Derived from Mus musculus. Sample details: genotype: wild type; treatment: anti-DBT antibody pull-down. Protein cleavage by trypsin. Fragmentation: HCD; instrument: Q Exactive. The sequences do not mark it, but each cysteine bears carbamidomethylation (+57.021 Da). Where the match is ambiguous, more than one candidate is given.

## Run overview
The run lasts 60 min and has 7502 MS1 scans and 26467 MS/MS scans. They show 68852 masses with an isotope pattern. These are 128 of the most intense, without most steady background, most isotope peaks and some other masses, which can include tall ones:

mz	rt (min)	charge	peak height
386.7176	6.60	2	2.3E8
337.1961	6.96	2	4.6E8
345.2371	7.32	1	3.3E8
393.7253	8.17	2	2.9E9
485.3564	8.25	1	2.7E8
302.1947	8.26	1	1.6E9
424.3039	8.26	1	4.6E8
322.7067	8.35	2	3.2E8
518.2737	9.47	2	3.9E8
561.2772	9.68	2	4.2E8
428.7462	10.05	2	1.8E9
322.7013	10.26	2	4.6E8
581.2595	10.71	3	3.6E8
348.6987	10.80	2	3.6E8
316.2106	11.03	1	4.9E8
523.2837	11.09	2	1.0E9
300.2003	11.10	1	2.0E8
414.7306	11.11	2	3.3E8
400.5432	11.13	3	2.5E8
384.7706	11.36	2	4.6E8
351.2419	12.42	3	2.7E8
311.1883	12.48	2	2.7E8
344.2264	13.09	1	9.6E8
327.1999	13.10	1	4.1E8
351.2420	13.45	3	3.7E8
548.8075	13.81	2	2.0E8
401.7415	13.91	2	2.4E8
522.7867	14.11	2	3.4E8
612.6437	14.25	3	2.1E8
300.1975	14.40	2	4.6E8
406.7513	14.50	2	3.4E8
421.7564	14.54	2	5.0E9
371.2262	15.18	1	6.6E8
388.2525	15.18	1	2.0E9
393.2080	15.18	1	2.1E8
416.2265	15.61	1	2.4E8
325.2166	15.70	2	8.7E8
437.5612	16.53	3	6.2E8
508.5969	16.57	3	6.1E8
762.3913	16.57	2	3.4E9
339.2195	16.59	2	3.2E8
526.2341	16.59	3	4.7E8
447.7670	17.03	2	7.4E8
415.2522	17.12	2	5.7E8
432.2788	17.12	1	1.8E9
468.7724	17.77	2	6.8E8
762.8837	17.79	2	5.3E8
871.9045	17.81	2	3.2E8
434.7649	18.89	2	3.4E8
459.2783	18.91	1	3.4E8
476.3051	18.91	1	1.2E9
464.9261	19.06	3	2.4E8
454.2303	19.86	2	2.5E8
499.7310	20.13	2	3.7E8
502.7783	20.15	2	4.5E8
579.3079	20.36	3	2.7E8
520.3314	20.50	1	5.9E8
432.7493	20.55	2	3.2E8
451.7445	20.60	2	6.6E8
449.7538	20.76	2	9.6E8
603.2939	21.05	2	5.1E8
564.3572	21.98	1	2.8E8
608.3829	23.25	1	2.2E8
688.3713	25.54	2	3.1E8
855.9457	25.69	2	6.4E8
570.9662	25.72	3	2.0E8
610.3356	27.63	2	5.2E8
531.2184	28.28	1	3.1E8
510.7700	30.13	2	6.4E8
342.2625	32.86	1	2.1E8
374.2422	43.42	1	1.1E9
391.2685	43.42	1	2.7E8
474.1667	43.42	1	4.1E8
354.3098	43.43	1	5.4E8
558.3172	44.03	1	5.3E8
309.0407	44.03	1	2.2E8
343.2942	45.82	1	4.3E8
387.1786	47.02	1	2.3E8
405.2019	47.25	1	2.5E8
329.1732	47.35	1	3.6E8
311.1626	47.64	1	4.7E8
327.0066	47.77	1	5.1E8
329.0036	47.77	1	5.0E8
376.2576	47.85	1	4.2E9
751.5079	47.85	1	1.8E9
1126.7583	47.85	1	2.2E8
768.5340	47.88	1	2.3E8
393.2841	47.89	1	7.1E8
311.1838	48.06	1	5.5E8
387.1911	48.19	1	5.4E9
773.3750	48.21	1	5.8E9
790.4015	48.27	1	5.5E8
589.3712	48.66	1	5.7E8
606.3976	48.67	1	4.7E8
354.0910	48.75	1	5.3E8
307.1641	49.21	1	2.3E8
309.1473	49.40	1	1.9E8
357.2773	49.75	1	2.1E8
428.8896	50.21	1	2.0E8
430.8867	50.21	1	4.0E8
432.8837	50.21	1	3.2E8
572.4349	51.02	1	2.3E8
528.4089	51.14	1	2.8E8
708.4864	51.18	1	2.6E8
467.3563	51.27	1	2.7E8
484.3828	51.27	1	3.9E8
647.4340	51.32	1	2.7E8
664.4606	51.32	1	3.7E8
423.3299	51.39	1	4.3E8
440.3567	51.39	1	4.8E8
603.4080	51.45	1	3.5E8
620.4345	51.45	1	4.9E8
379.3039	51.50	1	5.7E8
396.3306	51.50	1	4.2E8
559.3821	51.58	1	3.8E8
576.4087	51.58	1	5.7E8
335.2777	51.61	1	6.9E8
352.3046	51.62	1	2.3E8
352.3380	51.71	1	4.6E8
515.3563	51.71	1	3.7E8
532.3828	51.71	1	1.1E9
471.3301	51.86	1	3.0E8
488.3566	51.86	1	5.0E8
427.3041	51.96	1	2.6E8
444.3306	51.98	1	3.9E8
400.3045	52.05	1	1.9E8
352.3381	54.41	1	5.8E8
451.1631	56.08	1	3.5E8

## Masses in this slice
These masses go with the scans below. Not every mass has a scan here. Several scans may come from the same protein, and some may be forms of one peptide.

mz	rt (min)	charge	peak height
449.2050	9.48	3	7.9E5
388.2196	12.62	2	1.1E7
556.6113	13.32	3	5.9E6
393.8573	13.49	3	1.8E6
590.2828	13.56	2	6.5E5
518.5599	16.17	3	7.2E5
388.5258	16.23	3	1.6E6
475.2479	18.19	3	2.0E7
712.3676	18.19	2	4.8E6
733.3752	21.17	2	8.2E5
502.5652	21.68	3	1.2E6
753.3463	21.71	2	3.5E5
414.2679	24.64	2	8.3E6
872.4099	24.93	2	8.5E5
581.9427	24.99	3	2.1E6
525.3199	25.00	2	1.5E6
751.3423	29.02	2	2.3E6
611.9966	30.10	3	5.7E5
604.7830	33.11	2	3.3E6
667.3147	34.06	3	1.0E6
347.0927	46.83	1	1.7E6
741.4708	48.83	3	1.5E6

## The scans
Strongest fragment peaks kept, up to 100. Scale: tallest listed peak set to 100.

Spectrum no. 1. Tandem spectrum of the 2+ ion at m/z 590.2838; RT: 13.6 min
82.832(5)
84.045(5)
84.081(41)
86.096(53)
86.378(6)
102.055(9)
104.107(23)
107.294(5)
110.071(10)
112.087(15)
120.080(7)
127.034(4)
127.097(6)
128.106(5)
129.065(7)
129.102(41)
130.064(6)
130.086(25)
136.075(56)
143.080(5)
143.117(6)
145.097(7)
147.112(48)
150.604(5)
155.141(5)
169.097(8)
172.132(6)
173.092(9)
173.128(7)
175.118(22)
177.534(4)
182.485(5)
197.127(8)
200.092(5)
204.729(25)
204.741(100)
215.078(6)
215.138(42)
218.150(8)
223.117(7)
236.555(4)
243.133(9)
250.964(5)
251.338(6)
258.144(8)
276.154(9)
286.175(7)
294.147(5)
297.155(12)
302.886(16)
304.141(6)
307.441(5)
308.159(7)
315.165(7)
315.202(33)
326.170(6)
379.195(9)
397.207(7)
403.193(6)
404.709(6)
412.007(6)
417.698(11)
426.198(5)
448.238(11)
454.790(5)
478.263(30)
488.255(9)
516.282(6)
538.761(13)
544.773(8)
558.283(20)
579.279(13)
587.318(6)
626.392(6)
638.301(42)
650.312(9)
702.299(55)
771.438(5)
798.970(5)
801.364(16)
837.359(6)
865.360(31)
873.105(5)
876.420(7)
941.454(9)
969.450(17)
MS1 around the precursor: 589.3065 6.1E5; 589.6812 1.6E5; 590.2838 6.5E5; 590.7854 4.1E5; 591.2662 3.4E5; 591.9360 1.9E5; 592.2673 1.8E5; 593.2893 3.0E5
Rank 1: M(+15.99)RPWDYPAK
How sure: very high
From: Small ribosomal subunit protein mS34 (Mrps34, Q9JIK9)
Marked peaks:
imm. K-NH3: 84.081
imm. R-NH3: 112.087
y1-H2O: 129.102
y1-NH3: 130.086
imm. Y: 136.075
y1: 147.112
y2: 218.150
b2: 304.141
y3: 315.202
y4: 478.263
parent-CH4SO^2: 558.283
b5-CH4SO: 638.301
b5: 702.299
b6-CH4SO: 801.364
b6: 865.360
y7: 876.420
b8-CH4SO: 969.450

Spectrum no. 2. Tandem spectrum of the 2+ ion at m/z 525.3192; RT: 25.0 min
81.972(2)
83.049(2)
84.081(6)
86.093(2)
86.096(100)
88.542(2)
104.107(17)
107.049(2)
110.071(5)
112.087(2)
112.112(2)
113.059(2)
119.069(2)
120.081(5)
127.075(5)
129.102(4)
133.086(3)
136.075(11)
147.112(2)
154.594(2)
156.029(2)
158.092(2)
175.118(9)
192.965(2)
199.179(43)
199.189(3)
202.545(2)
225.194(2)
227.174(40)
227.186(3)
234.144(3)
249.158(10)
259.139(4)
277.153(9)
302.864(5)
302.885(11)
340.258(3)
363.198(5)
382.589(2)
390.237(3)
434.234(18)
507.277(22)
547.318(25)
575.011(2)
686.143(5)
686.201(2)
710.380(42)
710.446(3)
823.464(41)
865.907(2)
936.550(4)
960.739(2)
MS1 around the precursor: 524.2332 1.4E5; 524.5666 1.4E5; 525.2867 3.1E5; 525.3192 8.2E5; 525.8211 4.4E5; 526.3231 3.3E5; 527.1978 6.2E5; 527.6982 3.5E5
Rank 1: LLLYLASTR
How sure: moderate
Marked peaks:
imm. L/I: 86.096
imm. R-NH3: 112.087
imm. Y: 136.075
y1-NH3: 158.092
y1: 175.118
a2: 199.179
b2: 227.174
int LY-CO: 249.158
y2-NH3: 259.139
int LY: 277.153
b3: 340.258
y3: 363.198
int LLY: 390.237
y4: 434.234
y5: 547.318
y6: 710.380
y7: 823.464
y8: 936.550

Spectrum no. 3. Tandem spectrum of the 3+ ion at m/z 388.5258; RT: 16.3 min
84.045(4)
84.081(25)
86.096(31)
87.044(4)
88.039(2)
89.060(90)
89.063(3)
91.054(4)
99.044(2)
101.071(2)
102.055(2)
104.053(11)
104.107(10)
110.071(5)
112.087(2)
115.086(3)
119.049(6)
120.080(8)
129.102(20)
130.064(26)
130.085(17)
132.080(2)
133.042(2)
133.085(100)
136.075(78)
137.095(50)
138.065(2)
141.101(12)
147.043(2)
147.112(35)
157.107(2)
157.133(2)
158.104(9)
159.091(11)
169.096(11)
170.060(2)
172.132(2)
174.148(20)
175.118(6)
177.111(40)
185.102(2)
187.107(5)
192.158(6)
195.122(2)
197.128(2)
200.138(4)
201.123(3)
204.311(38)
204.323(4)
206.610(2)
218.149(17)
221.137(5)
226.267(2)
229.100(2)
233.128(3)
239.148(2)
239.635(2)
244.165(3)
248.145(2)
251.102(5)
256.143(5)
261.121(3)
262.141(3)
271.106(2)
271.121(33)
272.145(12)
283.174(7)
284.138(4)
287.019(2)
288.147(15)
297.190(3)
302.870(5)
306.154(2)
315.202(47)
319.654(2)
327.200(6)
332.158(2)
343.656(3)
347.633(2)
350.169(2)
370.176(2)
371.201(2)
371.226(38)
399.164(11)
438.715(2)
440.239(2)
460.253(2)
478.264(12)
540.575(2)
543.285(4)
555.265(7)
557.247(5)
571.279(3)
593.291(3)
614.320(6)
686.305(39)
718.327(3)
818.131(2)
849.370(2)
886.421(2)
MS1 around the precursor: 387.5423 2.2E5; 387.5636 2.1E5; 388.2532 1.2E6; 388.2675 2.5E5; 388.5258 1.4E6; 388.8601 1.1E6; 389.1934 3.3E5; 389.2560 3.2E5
Relative to scan 1, the neutral mass is about 16.00 Da lighter. Shared peaks include scan 1's y1, y2, y3 and y4. Shifted by that mass: that scan's b2 to 288.147, b5 to 686.305, b6 to 849.370.
Rank 1: MRPWDYPAK
How sure: very high
From: Small ribosomal subunit protein mS34 (Mrps34, Q9JIK9)
Marked peaks:
imm. K-NH3: 84.081
imm. D: 88.039
imm. M: 104.053
imm. R-NH3: 112.087
y1-H2O: 129.102
y1-NH3: 130.085
imm. Y: 136.075
y1: 147.112
y3^2: 158.104
imm. W: 159.091
y2-H2O: 200.138
y2-NH3: 201.123
y2: 218.149
y4^2: 239.635
b2-NH3: 271.121
b2: 288.147
y3-H2O: 297.190
y3: 315.202
int YPA: 332.158
b5^2: 343.656
int PWD: 399.164
y7^2: 438.715
int RPW: 440.239
y4-H2O: 460.253
y4: 478.264
a4: 543.285
int RPWD: 555.265
b4: 571.279
y5: 593.291
b5: 686.305
b6: 849.370

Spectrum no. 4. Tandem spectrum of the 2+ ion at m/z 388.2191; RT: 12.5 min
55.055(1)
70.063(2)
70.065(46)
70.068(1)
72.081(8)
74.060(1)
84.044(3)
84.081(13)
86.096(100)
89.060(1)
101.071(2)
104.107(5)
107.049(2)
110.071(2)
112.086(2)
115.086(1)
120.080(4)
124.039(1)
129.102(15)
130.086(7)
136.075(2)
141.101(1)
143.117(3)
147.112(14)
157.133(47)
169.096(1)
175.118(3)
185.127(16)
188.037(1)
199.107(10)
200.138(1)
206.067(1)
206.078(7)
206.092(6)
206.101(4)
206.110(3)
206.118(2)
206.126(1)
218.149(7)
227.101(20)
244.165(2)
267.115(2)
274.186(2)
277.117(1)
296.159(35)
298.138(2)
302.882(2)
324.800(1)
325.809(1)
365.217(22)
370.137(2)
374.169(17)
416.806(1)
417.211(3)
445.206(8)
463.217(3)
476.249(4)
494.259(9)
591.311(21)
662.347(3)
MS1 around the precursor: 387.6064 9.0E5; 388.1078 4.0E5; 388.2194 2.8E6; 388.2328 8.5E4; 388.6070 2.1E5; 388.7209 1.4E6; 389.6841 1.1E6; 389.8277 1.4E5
Rank 1: LAPEFAK
How sure: very high
From: Peroxiredoxin-6 (Prdx6, O08709)
Marked peaks:
imm. P: 70.065
imm. E-H2O: 84.044
imm. K-NH3: 84.081
imm. L/I: 86.096
imm. F: 120.080
y1-H2O: 129.102
y1-NH3: 130.086
int AP-CO: 141.101
y1: 147.112
a2: 157.133
int AP: 169.096
b2: 185.127
int PE-CO: 199.107
y2-H2O: 200.138
y2: 218.149
int PE: 227.101
int EF: 277.117
y5^2: 296.159
int APE: 298.138
y3: 365.217
int PEF: 374.169
int APEF: 445.206
y4-H2O: 476.249
y4: 494.259
y5: 591.311
y6: 662.347

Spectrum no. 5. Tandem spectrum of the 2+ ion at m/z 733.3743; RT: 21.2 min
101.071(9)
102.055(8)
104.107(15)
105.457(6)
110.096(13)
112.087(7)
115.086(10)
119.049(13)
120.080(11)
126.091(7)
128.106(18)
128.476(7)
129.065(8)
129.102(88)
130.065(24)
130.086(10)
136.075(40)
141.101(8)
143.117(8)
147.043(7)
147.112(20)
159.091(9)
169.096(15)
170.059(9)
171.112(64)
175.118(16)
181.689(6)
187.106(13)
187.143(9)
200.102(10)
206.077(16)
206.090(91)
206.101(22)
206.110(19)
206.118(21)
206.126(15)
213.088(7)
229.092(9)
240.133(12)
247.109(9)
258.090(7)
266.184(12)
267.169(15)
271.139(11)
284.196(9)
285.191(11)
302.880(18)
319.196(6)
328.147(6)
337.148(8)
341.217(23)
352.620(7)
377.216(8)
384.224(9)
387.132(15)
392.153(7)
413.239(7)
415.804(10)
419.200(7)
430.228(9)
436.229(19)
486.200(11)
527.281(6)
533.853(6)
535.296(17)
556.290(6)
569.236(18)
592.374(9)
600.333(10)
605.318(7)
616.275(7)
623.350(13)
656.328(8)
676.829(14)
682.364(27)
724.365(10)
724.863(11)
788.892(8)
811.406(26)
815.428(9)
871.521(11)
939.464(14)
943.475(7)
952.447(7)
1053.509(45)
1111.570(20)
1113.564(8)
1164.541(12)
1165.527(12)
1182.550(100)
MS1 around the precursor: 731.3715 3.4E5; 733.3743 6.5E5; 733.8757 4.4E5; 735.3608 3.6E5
Rank 1: (+42.01)-LKENQEFVNFR
How sure: moderate
Competing matches: LK(+42.01)ENQEFVNFR (very low)
From: Protein NipSnap homolog 2 (Nipsnap2, O55126)
Marked peaks under the best match:
imm. Q: 101.071
imm. E: 102.055
imm. R-NH3: 112.087
imm. F: 120.080
a1: 128.106
y1: 175.118
b2-H2O: 266.184
b2-NH3: 267.169
b2: 284.196
b3: 413.239
y3-NH3: 419.200
y3: 436.229
b4: 527.281
y4: 535.296
y5: 682.364
parent-H2O^2: 724.365
parent-NH3^2: 724.863
y6: 811.406
y7: 939.464
y8: 1053.509
y9-H2O: 1164.541
y9-NH3: 1165.527
y9: 1182.550

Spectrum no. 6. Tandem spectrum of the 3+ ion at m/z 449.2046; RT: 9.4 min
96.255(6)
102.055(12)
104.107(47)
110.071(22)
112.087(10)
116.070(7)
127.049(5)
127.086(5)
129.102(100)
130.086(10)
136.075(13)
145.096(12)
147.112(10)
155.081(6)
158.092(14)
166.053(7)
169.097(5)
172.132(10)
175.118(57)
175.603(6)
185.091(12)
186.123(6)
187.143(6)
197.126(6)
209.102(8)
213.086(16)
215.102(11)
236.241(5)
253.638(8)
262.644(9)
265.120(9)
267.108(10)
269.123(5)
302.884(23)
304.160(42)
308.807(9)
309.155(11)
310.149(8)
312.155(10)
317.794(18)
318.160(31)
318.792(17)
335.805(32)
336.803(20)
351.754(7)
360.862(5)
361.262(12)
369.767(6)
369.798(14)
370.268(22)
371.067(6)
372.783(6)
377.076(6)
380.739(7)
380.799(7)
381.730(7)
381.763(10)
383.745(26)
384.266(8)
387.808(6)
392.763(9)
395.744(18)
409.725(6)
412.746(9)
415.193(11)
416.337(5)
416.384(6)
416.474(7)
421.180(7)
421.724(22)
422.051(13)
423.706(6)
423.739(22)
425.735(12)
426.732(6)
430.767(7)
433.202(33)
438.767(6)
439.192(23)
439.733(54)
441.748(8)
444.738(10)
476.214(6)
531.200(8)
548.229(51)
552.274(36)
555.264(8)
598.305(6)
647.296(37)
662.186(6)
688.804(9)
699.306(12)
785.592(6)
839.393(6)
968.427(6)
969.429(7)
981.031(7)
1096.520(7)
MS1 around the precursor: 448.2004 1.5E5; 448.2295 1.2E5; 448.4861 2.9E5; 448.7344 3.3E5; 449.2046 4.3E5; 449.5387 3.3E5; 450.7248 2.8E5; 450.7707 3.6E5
Rank 1: TAHEIM(+15.99)VDEER
How sure: very high
From: Large ribosomal subunit protein uL1m (Mrpl1, Q99N96)
Marked peaks:
imm. E: 102.055
imm. H: 110.071
imm. R-NH3: 112.087
a2: 145.096
b2-H2O: 155.081
y1-NH3: 158.092
y1: 175.118
y2: 304.160
b3: 310.149
y3-H2O: 415.193
b4-H2O: 421.180
y3: 433.202
b4: 439.192
y4-NH3: 531.200
y4: 548.229
b5: 552.274
y5: 647.296
b6: 699.306

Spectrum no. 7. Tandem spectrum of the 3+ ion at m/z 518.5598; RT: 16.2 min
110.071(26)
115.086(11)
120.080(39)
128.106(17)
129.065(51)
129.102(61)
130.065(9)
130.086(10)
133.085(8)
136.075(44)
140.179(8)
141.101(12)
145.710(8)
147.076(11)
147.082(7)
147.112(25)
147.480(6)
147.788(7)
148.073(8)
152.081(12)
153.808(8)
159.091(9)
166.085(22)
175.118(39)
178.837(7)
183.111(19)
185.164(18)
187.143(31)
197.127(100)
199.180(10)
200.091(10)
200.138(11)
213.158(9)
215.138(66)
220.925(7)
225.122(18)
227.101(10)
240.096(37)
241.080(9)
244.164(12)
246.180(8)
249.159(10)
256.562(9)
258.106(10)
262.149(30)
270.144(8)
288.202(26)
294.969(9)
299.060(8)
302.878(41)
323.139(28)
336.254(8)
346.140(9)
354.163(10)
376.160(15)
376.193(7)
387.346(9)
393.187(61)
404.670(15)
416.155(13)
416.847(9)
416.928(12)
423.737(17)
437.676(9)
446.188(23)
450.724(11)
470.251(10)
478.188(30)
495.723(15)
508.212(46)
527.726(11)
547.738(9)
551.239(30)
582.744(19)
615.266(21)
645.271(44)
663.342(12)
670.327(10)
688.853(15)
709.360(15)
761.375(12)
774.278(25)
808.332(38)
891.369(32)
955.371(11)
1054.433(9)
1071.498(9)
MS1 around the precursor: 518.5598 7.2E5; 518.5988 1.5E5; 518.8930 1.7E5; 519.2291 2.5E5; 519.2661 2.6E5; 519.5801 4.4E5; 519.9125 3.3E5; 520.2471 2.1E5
Rank 1: EIEQVM(+15.99)YHDW(+31.99)R
How sure: high
From: Small ribosomal subunit protein mS34 (Mrps34, Q9JIK9)
Marked peaks:
imm. H: 110.071
imm. Y: 136.075
imm. W: 159.091
y1: 175.118
a2: 215.138
b2-H2O: 225.122
y4^2: 323.139
b3-H2O: 354.163
y2-NH3: 376.160
y2: 393.187
y5^2: 404.670
int YHD: 416.155
y6-CH4SO^2: 446.188
y6^2: 478.188
y7-CH4SO^2: 495.723
y3: 508.212
y7^2: 527.726
y8-H2O^2: 582.744
y4: 645.271
y5: 808.332
y6-CH4SO: 891.369
y6: 955.371
y7: 1054.433

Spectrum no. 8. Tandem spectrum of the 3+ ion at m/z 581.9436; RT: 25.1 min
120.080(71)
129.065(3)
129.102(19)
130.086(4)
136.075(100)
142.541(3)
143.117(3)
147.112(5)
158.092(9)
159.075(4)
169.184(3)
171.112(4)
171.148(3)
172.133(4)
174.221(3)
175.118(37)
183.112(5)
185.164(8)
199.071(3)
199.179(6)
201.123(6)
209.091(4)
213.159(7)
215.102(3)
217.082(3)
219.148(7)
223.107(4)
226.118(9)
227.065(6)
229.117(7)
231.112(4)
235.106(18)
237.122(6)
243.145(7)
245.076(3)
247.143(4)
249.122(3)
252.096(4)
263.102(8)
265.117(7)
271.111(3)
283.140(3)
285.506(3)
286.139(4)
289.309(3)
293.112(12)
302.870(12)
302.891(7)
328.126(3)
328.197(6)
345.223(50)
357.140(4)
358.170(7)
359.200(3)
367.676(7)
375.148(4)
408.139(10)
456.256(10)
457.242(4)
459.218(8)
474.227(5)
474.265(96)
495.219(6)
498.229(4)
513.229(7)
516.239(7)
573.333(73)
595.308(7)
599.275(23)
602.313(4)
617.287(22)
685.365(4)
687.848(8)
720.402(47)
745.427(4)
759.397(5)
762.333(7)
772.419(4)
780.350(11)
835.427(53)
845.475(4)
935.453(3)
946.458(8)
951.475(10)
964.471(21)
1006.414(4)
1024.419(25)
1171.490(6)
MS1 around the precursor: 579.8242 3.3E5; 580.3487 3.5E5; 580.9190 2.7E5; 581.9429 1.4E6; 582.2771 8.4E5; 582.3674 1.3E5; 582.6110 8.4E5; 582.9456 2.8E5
Rank 1: NKDTGTYEDFVEGLR
How sure: very high
From: Myosin light chain 3 (Myl3, P09542)
Marked peaks:
imm. F: 120.080
imm. Y: 136.075
int GL-CO: 143.117
y1-NH3: 158.092
int TG: 159.075
int GL: 171.112
y1: 175.118
int DT-H2O: 199.071
int VE-CO: 201.123
int DT: 217.082
int FV-CO: 219.148
b2-NH3: 226.118
int ED-H2O: 227.065
int VE: 229.117
int DF-CO: 235.106
int TY-CO: 237.122
b2: 243.145
int ED: 245.076
int FV: 247.143
int DF: 263.102
int TY: 265.117
int VEG: 286.139
int YE: 293.112
y3-NH3: 328.197
y3: 345.223
b3: 358.170
int DTGT: 375.148
int YED: 408.139
y4-H2O: 456.256
y4-NH3: 457.242
b4: 459.218
y8-NH3^2: 474.227
y4: 474.265
b5-H2O: 498.229
b5: 516.239
y5: 573.333
b6-H2O: 599.275
b6: 617.287
y6: 720.402
b7-H2O: 762.333
b7: 780.350
y7: 835.427
y8-H2O: 946.458
y8: 964.471
b9-H2O: 1006.414
b9: 1024.419
b10: 1171.490

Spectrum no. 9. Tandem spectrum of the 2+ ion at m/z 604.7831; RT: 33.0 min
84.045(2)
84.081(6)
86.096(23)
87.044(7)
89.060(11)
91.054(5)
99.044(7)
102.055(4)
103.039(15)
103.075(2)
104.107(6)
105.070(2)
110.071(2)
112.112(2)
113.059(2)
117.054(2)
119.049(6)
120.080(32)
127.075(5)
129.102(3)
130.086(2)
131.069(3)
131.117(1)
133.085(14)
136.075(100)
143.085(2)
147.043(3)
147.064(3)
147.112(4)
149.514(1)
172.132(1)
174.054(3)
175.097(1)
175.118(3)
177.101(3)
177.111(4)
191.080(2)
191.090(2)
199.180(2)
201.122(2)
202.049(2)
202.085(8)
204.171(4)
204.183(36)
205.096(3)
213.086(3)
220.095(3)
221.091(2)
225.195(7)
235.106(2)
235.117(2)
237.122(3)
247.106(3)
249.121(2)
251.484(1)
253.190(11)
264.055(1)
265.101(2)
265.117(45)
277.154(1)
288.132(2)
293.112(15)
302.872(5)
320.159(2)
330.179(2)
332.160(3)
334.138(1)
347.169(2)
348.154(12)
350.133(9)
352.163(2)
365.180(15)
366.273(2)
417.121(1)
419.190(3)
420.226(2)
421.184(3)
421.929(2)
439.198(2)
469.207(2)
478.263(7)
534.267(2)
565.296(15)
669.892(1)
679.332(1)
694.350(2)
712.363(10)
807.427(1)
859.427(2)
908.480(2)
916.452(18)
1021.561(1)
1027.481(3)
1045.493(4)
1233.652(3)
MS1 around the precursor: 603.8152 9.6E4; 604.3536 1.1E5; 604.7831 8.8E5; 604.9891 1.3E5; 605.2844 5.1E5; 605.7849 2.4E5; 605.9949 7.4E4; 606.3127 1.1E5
Rank 1: YEGFFSLW(+31.99)K
How sure: high
From: Mitochondrial 2-oxoglutarate/malate carrier protein (Slc25a11, Q9CR62)
Marked peaks:
imm. E-H2O: 84.045
imm. K-NH3: 84.081
imm. L/I: 86.096
imm. E: 102.055
imm. F: 120.080
y1-H2O: 129.102
y1-NH3: 130.086
imm. Y: 136.075
y1: 147.112
int GF-CO: 177.101
int SL: 201.122
int GF: 205.096
int FS: 235.106
a2: 265.117
b2: 293.112
int LW(+31.99): 332.160
int EGF: 334.138
y2-H2O: 347.169
y2-NH3: 348.154
b3: 350.133
int GFF: 352.163
y2: 365.180
int SLW(+31.99): 419.190
int GFFS: 439.198
y3: 478.263
y4: 565.296
y5-H2O: 694.350
y5: 712.363
y6: 859.427
y7: 916.452
y8-H2O: 1027.481
y8: 1045.493

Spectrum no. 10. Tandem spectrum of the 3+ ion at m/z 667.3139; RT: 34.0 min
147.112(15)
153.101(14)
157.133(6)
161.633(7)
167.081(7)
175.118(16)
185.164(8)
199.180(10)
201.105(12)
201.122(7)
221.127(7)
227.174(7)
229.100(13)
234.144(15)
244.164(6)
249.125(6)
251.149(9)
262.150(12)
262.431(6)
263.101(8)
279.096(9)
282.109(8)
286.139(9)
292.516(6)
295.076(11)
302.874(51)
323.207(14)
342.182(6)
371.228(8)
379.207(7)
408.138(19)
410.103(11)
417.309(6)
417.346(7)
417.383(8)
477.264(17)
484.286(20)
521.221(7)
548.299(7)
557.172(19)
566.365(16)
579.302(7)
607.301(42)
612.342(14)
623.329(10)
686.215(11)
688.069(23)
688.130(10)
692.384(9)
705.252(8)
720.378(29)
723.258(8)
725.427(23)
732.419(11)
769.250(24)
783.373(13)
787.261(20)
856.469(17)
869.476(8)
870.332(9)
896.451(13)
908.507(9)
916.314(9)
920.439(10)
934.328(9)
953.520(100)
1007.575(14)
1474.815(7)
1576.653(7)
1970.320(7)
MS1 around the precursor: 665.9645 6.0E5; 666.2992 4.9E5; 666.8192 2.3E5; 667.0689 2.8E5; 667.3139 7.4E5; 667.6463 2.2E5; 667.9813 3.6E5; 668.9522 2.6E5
Rank 1: M(+15.99)M(+15.99)DFETFLPMLQHISK
How sure: very high
From: Myosin light chain 3 (Myl3, P09542)
Marked peaks:
y1: 147.112
y2: 234.144
b2: 295.076
int LPM: 342.182
int LQH: 379.207
b3: 410.103
y8^2: 477.264
y4: 484.286
b4: 557.172
int PMLQH: 607.301
y5: 612.342
b5: 686.215
b6-CH4SO: 723.258
y6: 725.427
b6-H2O: 769.250
b6: 787.261
y7: 856.469
b7-CH4SO: 870.332
b7-H2O: 916.314
b7: 934.328
y8: 953.520

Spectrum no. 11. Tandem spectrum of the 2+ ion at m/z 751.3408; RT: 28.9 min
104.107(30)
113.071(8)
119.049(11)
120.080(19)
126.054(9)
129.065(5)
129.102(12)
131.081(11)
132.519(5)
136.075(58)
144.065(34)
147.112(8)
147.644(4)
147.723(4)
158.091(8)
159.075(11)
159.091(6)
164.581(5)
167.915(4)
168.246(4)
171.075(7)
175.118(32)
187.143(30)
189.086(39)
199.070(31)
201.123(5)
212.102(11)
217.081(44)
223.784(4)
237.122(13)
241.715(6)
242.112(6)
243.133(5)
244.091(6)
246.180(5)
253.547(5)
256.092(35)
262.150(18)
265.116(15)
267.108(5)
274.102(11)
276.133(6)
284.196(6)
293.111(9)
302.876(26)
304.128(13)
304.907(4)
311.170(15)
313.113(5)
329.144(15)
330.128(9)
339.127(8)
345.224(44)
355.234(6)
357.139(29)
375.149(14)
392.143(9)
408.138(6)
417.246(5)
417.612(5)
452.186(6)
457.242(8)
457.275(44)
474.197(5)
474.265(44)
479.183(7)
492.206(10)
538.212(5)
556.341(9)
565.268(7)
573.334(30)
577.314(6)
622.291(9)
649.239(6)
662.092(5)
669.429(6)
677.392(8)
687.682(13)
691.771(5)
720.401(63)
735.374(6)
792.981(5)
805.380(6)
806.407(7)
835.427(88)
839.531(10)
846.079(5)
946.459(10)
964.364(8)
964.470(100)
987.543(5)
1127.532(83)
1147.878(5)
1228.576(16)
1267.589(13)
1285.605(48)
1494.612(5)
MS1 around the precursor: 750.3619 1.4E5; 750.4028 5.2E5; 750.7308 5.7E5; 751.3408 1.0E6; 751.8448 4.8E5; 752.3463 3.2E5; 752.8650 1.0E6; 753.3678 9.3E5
Against scan 8, this peptide measures about 242.14 Da lighter. Shared peaks include that scan's y1, y3, y4, y5, y6, y7 and y8. Shifted by that mass: scan 8's b4 to 217.081 (b2 here), b5 to 274.102 (b3 here), b6 to 375.149 (b4 here), b7 to 538.212 (b5 here).
Rank 1: DTGTYEDFVEGLR
How sure: very high
From: Myosin light chain 3 (Myl3, P09542)
Marked peaks:
imm. F: 120.080
int TG-CO: 131.081
imm. Y: 136.075
y1-NH3: 158.091
int TG: 159.075
y1: 175.118
a2: 189.086
b2-H2O: 199.070
b2: 217.081
int TY-CO: 237.122
b3-H2O: 256.092
int TY: 265.116
b3: 274.102
int YE: 293.111
y3: 345.224
b4-H2O: 357.139
b4: 375.149
int EDF: 392.143
int YED: 408.138
y4-NH3: 457.242
y4: 474.265
b5: 538.212
y5: 573.334
b6-H2O: 649.239
y6: 720.401
y7: 835.427
y8-H2O: 946.459
y8: 964.470
y9: 1127.532
y10: 1228.576
y11-H2O: 1267.589
y11: 1285.605

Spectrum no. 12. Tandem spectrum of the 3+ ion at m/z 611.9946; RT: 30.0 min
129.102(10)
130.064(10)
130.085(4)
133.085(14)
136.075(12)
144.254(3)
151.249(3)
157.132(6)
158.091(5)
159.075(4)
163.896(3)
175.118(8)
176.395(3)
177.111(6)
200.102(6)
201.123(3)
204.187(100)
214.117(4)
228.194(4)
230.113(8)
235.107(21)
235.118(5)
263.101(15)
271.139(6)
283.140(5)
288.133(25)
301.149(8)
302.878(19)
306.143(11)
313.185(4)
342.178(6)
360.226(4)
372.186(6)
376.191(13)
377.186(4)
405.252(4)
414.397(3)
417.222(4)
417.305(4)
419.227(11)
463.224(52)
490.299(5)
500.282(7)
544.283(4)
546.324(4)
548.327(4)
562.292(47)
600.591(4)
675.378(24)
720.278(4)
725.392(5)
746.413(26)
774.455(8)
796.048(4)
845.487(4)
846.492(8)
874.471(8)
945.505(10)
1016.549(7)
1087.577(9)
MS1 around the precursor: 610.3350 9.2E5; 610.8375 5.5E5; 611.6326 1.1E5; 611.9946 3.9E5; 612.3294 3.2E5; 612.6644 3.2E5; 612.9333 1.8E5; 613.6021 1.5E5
Rank 1: GTFLVTQAAAQALVSSGGR
How sure: very high
From: (3R)-3-hydroxyacyl-CoA dehydrogenase (Hsd17b8, P50171)
Marked peaks:
y1-NH3: 158.091
b2: 159.075
y1: 175.118
int QA: 200.102
int VT: 201.123
int AAA: 214.117
int TQ: 230.113
int QAA: 271.139
int TQA-H2O: 283.140
b3-H2O: 288.133
int TQA: 301.149
b3: 306.143
int QAL: 313.185
int QAAA: 342.178
int FLV: 360.226
int TQAA: 372.186
y4: 376.191
b4: 419.227
y5: 463.224
b5-H2O: 500.282
y6-H2O: 544.283
y6: 562.292
y7: 675.378
y8: 746.413
y9: 874.471
y10: 945.505
y11: 1016.549
y12: 1087.577

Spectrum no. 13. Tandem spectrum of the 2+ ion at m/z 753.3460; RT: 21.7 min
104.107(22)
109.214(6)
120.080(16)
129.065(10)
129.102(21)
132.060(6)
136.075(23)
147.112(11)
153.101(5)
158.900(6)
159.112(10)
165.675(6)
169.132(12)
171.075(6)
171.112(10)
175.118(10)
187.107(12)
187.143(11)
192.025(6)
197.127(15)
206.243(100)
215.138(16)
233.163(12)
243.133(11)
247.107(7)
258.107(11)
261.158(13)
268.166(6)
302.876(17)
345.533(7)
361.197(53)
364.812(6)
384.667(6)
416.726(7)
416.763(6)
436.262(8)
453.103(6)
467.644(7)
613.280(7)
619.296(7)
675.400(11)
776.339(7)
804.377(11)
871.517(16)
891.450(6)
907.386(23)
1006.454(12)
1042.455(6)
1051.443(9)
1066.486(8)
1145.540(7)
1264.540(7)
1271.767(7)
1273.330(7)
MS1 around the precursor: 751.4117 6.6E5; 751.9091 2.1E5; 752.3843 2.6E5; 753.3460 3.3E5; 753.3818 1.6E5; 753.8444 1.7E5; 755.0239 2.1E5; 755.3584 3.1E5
Against scan 7, this peptide measures about 47.98 Da lighter. Recurring here: that scan's y1. Shifted by that mass: that scan's y6 to 907.386, y7 to 1006.454.
Rank 1: EIEQVMYHDWR
How sure: very high
From: Small ribosomal subunit protein mS34 (Mrps34, Q9JIK9)
Marked peaks:
imm. Y: 136.075
y1: 175.118
a2: 215.138
b2: 243.133
y2: 361.197
y4: 613.280
y5: 776.339
y6: 907.386
y7: 1006.454

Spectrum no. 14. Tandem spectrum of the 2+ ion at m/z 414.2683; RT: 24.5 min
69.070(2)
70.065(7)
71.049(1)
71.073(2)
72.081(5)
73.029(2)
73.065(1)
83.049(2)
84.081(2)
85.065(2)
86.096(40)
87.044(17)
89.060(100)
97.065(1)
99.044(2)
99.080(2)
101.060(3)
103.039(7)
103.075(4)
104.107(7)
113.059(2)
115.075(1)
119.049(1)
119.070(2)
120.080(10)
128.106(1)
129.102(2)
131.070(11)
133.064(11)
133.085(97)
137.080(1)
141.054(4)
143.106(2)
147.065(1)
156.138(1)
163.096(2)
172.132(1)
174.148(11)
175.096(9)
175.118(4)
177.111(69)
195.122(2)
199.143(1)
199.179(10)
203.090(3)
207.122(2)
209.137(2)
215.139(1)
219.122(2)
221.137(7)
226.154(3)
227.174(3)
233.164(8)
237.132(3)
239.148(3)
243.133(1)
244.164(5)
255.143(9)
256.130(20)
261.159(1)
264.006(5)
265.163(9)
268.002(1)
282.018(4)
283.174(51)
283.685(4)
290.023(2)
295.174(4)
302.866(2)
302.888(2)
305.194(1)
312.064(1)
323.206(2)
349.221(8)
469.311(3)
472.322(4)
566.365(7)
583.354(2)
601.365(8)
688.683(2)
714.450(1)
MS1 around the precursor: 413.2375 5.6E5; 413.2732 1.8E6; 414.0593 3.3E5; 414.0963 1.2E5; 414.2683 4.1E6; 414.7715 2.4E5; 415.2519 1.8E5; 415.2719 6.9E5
Rank 1: LLQ(+0.98)LLAR
How sure: moderate
From: Small ribosomal subunit protein mS34 (Mrps34, Q9JIK9), if the peptide is right
Marked peaks:
imm. L/I: 86.096
y1: 175.118
a2: 199.179
b2: 227.174
y4: 472.322
y5: 601.365
y6: 714.450

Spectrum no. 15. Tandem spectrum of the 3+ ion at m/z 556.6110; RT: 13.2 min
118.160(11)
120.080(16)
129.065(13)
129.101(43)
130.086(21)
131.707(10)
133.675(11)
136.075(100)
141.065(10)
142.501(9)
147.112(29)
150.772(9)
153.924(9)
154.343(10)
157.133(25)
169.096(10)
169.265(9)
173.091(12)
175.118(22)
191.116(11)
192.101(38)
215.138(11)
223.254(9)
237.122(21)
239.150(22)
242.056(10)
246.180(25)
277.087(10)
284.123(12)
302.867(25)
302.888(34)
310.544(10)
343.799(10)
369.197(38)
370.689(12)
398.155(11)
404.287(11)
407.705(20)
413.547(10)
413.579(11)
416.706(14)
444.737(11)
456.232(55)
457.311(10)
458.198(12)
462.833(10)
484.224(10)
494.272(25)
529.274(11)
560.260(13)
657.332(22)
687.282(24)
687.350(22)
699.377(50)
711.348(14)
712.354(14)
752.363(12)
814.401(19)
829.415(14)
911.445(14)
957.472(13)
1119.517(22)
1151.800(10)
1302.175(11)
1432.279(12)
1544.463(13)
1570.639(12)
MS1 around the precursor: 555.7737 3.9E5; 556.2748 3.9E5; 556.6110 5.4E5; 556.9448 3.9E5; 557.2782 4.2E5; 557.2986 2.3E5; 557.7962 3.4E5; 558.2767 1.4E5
Rank 1: (+26.02)-VRPDYTAQNLDHGR
How sure: very low
From: Small ribosomal subunit protein mS34 (Mrps34, Q9JIK9), if the peptide is right
Marked peaks:
imm. Y: 136.075
y1: 175.118
y3: 369.197
b6-H2O^2: 370.689
y4: 484.224
b4: 494.272
b5: 657.332
y6: 711.348
b7: 829.415
b8: 957.472

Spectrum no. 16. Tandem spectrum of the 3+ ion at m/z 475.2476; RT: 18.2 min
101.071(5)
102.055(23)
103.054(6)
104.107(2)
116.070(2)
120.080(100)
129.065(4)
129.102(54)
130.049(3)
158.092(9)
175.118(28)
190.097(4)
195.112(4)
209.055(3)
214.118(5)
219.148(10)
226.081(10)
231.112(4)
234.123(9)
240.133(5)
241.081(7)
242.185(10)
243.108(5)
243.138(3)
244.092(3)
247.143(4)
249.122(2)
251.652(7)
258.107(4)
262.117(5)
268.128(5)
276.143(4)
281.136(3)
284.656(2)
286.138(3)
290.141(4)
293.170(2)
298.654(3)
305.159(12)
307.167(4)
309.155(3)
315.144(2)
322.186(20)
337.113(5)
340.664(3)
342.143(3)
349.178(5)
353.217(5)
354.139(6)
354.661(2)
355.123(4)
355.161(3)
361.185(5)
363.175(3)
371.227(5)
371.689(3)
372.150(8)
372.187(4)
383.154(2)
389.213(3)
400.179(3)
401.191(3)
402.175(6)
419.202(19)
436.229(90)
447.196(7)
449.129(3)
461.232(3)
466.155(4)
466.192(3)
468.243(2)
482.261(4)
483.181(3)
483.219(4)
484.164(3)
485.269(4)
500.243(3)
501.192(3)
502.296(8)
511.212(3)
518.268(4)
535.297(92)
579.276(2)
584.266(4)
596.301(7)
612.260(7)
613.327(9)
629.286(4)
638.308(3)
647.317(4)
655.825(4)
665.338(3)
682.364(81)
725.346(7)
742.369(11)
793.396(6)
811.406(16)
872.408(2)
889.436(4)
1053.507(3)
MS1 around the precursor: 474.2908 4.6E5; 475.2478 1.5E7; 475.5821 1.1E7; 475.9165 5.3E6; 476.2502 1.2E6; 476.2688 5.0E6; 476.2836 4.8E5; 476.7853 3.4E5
Rank 1: LKENQEFVNFR
How sure: very high
From: Protein NipSnap homolog 2 (Nipsnap2, O55126)
Marked peaks:
imm. Q: 101.071
imm. E: 102.055
imm. F: 120.080
y1-NH3: 158.092
y1: 175.118
int VN: 214.118
int FV-CO: 219.148
int EN-H2O: 226.081
int NF-CO: 234.123
b2: 242.185
int NQ: 243.108
b4^2: 243.138
int EN: 244.092
int FV: 247.143
int QE: 258.107
int NF: 262.117
b5-NH3^2: 298.654
y2-NH3: 305.159
b5^2: 307.167
y2: 322.186
b3-H2O: 353.217
int ENQ-H2O: 354.139
int FVN: 361.185
b6-NH3^2: 363.175
b3: 371.227
b6^2: 371.689
int ENQ: 372.150
int KEN: 372.187
y3-NH3: 419.202
y3: 436.229
y7-H2O^2: 461.232
b4-NH3: 468.243
b4: 485.269
int KENQ: 500.243
int ENQE: 501.192
y4-NH3: 518.268
y4: 535.297
b5-NH3: 596.301
b5: 613.327
y10-NH3^2: 647.317
y10^2: 655.825
y5-NH3: 665.338
y5: 682.364
b6-NH3: 725.346
b6: 742.369
y6-H2O: 793.396
y6: 811.406
b7-NH3: 872.408
b7: 889.436
y8: 1053.507

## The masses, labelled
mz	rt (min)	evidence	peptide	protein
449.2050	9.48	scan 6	TAHEIM(+15.99)VDEER	Mrpl1
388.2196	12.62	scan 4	LAPEFAK	Prdx6
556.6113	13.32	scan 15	(+26.02)-VRPDYTAQNLDHGR (only a guess)	Mrps34, if the peptide is right
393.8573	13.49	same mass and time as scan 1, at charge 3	M(+15.99)RPWDYPAK	Mrps34
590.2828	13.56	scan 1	M(+15.99)RPWDYPAK	Mrps34
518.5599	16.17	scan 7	EIEQVM(+15.99)YHDW(+31.99)R	Mrps34
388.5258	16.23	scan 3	MRPWDYPAK	Mrps34
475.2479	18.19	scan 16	LKENQEFVNFR	Nipsnap2
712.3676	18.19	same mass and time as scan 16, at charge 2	LKENQEFVNFR	Nipsnap2
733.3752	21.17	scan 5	(+42.01)-LKENQEFVNFR (site uncertain)	Nipsnap2
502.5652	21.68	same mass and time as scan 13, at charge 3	EIEQVMYHDWR	Mrps34
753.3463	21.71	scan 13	EIEQVMYHDWR	Mrps34
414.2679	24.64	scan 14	LLQ(+0.98)LLAR (uncertain)	Mrps34, if the peptide is right
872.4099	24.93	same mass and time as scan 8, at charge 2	NKDTGTYEDFVEGLR	Myl3
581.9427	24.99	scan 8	NKDTGTYEDFVEGLR	Myl3
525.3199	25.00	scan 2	LLLYLASTR (uncertain)	-
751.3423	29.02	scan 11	DTGTYEDFVEGLR	Myl3
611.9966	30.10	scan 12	GTFLVTQAAAQALVSSGGR	Hsd17b8
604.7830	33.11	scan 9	YEGFFSLW(+31.99)K	Slc25a11
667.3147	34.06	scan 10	M(+15.99)M(+15.99)DFETFLPMLQHISK	Myl3
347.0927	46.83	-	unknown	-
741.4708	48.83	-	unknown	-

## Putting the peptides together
- Scans 1, 3, 7 and 13: 2 peptides of Small ribosomal subunit protein mS34 (Mrps34, Q9JIK9). These scans cover residues 130-140 and 198-206 of its 218 residues. Scans 14 and 15 may belong here too.
- Scans 8, 10 and 11: 3 peptides of Myosin light chain 3 (Myl3, P09542). These scans cover residues 117-147 of its 204 residues.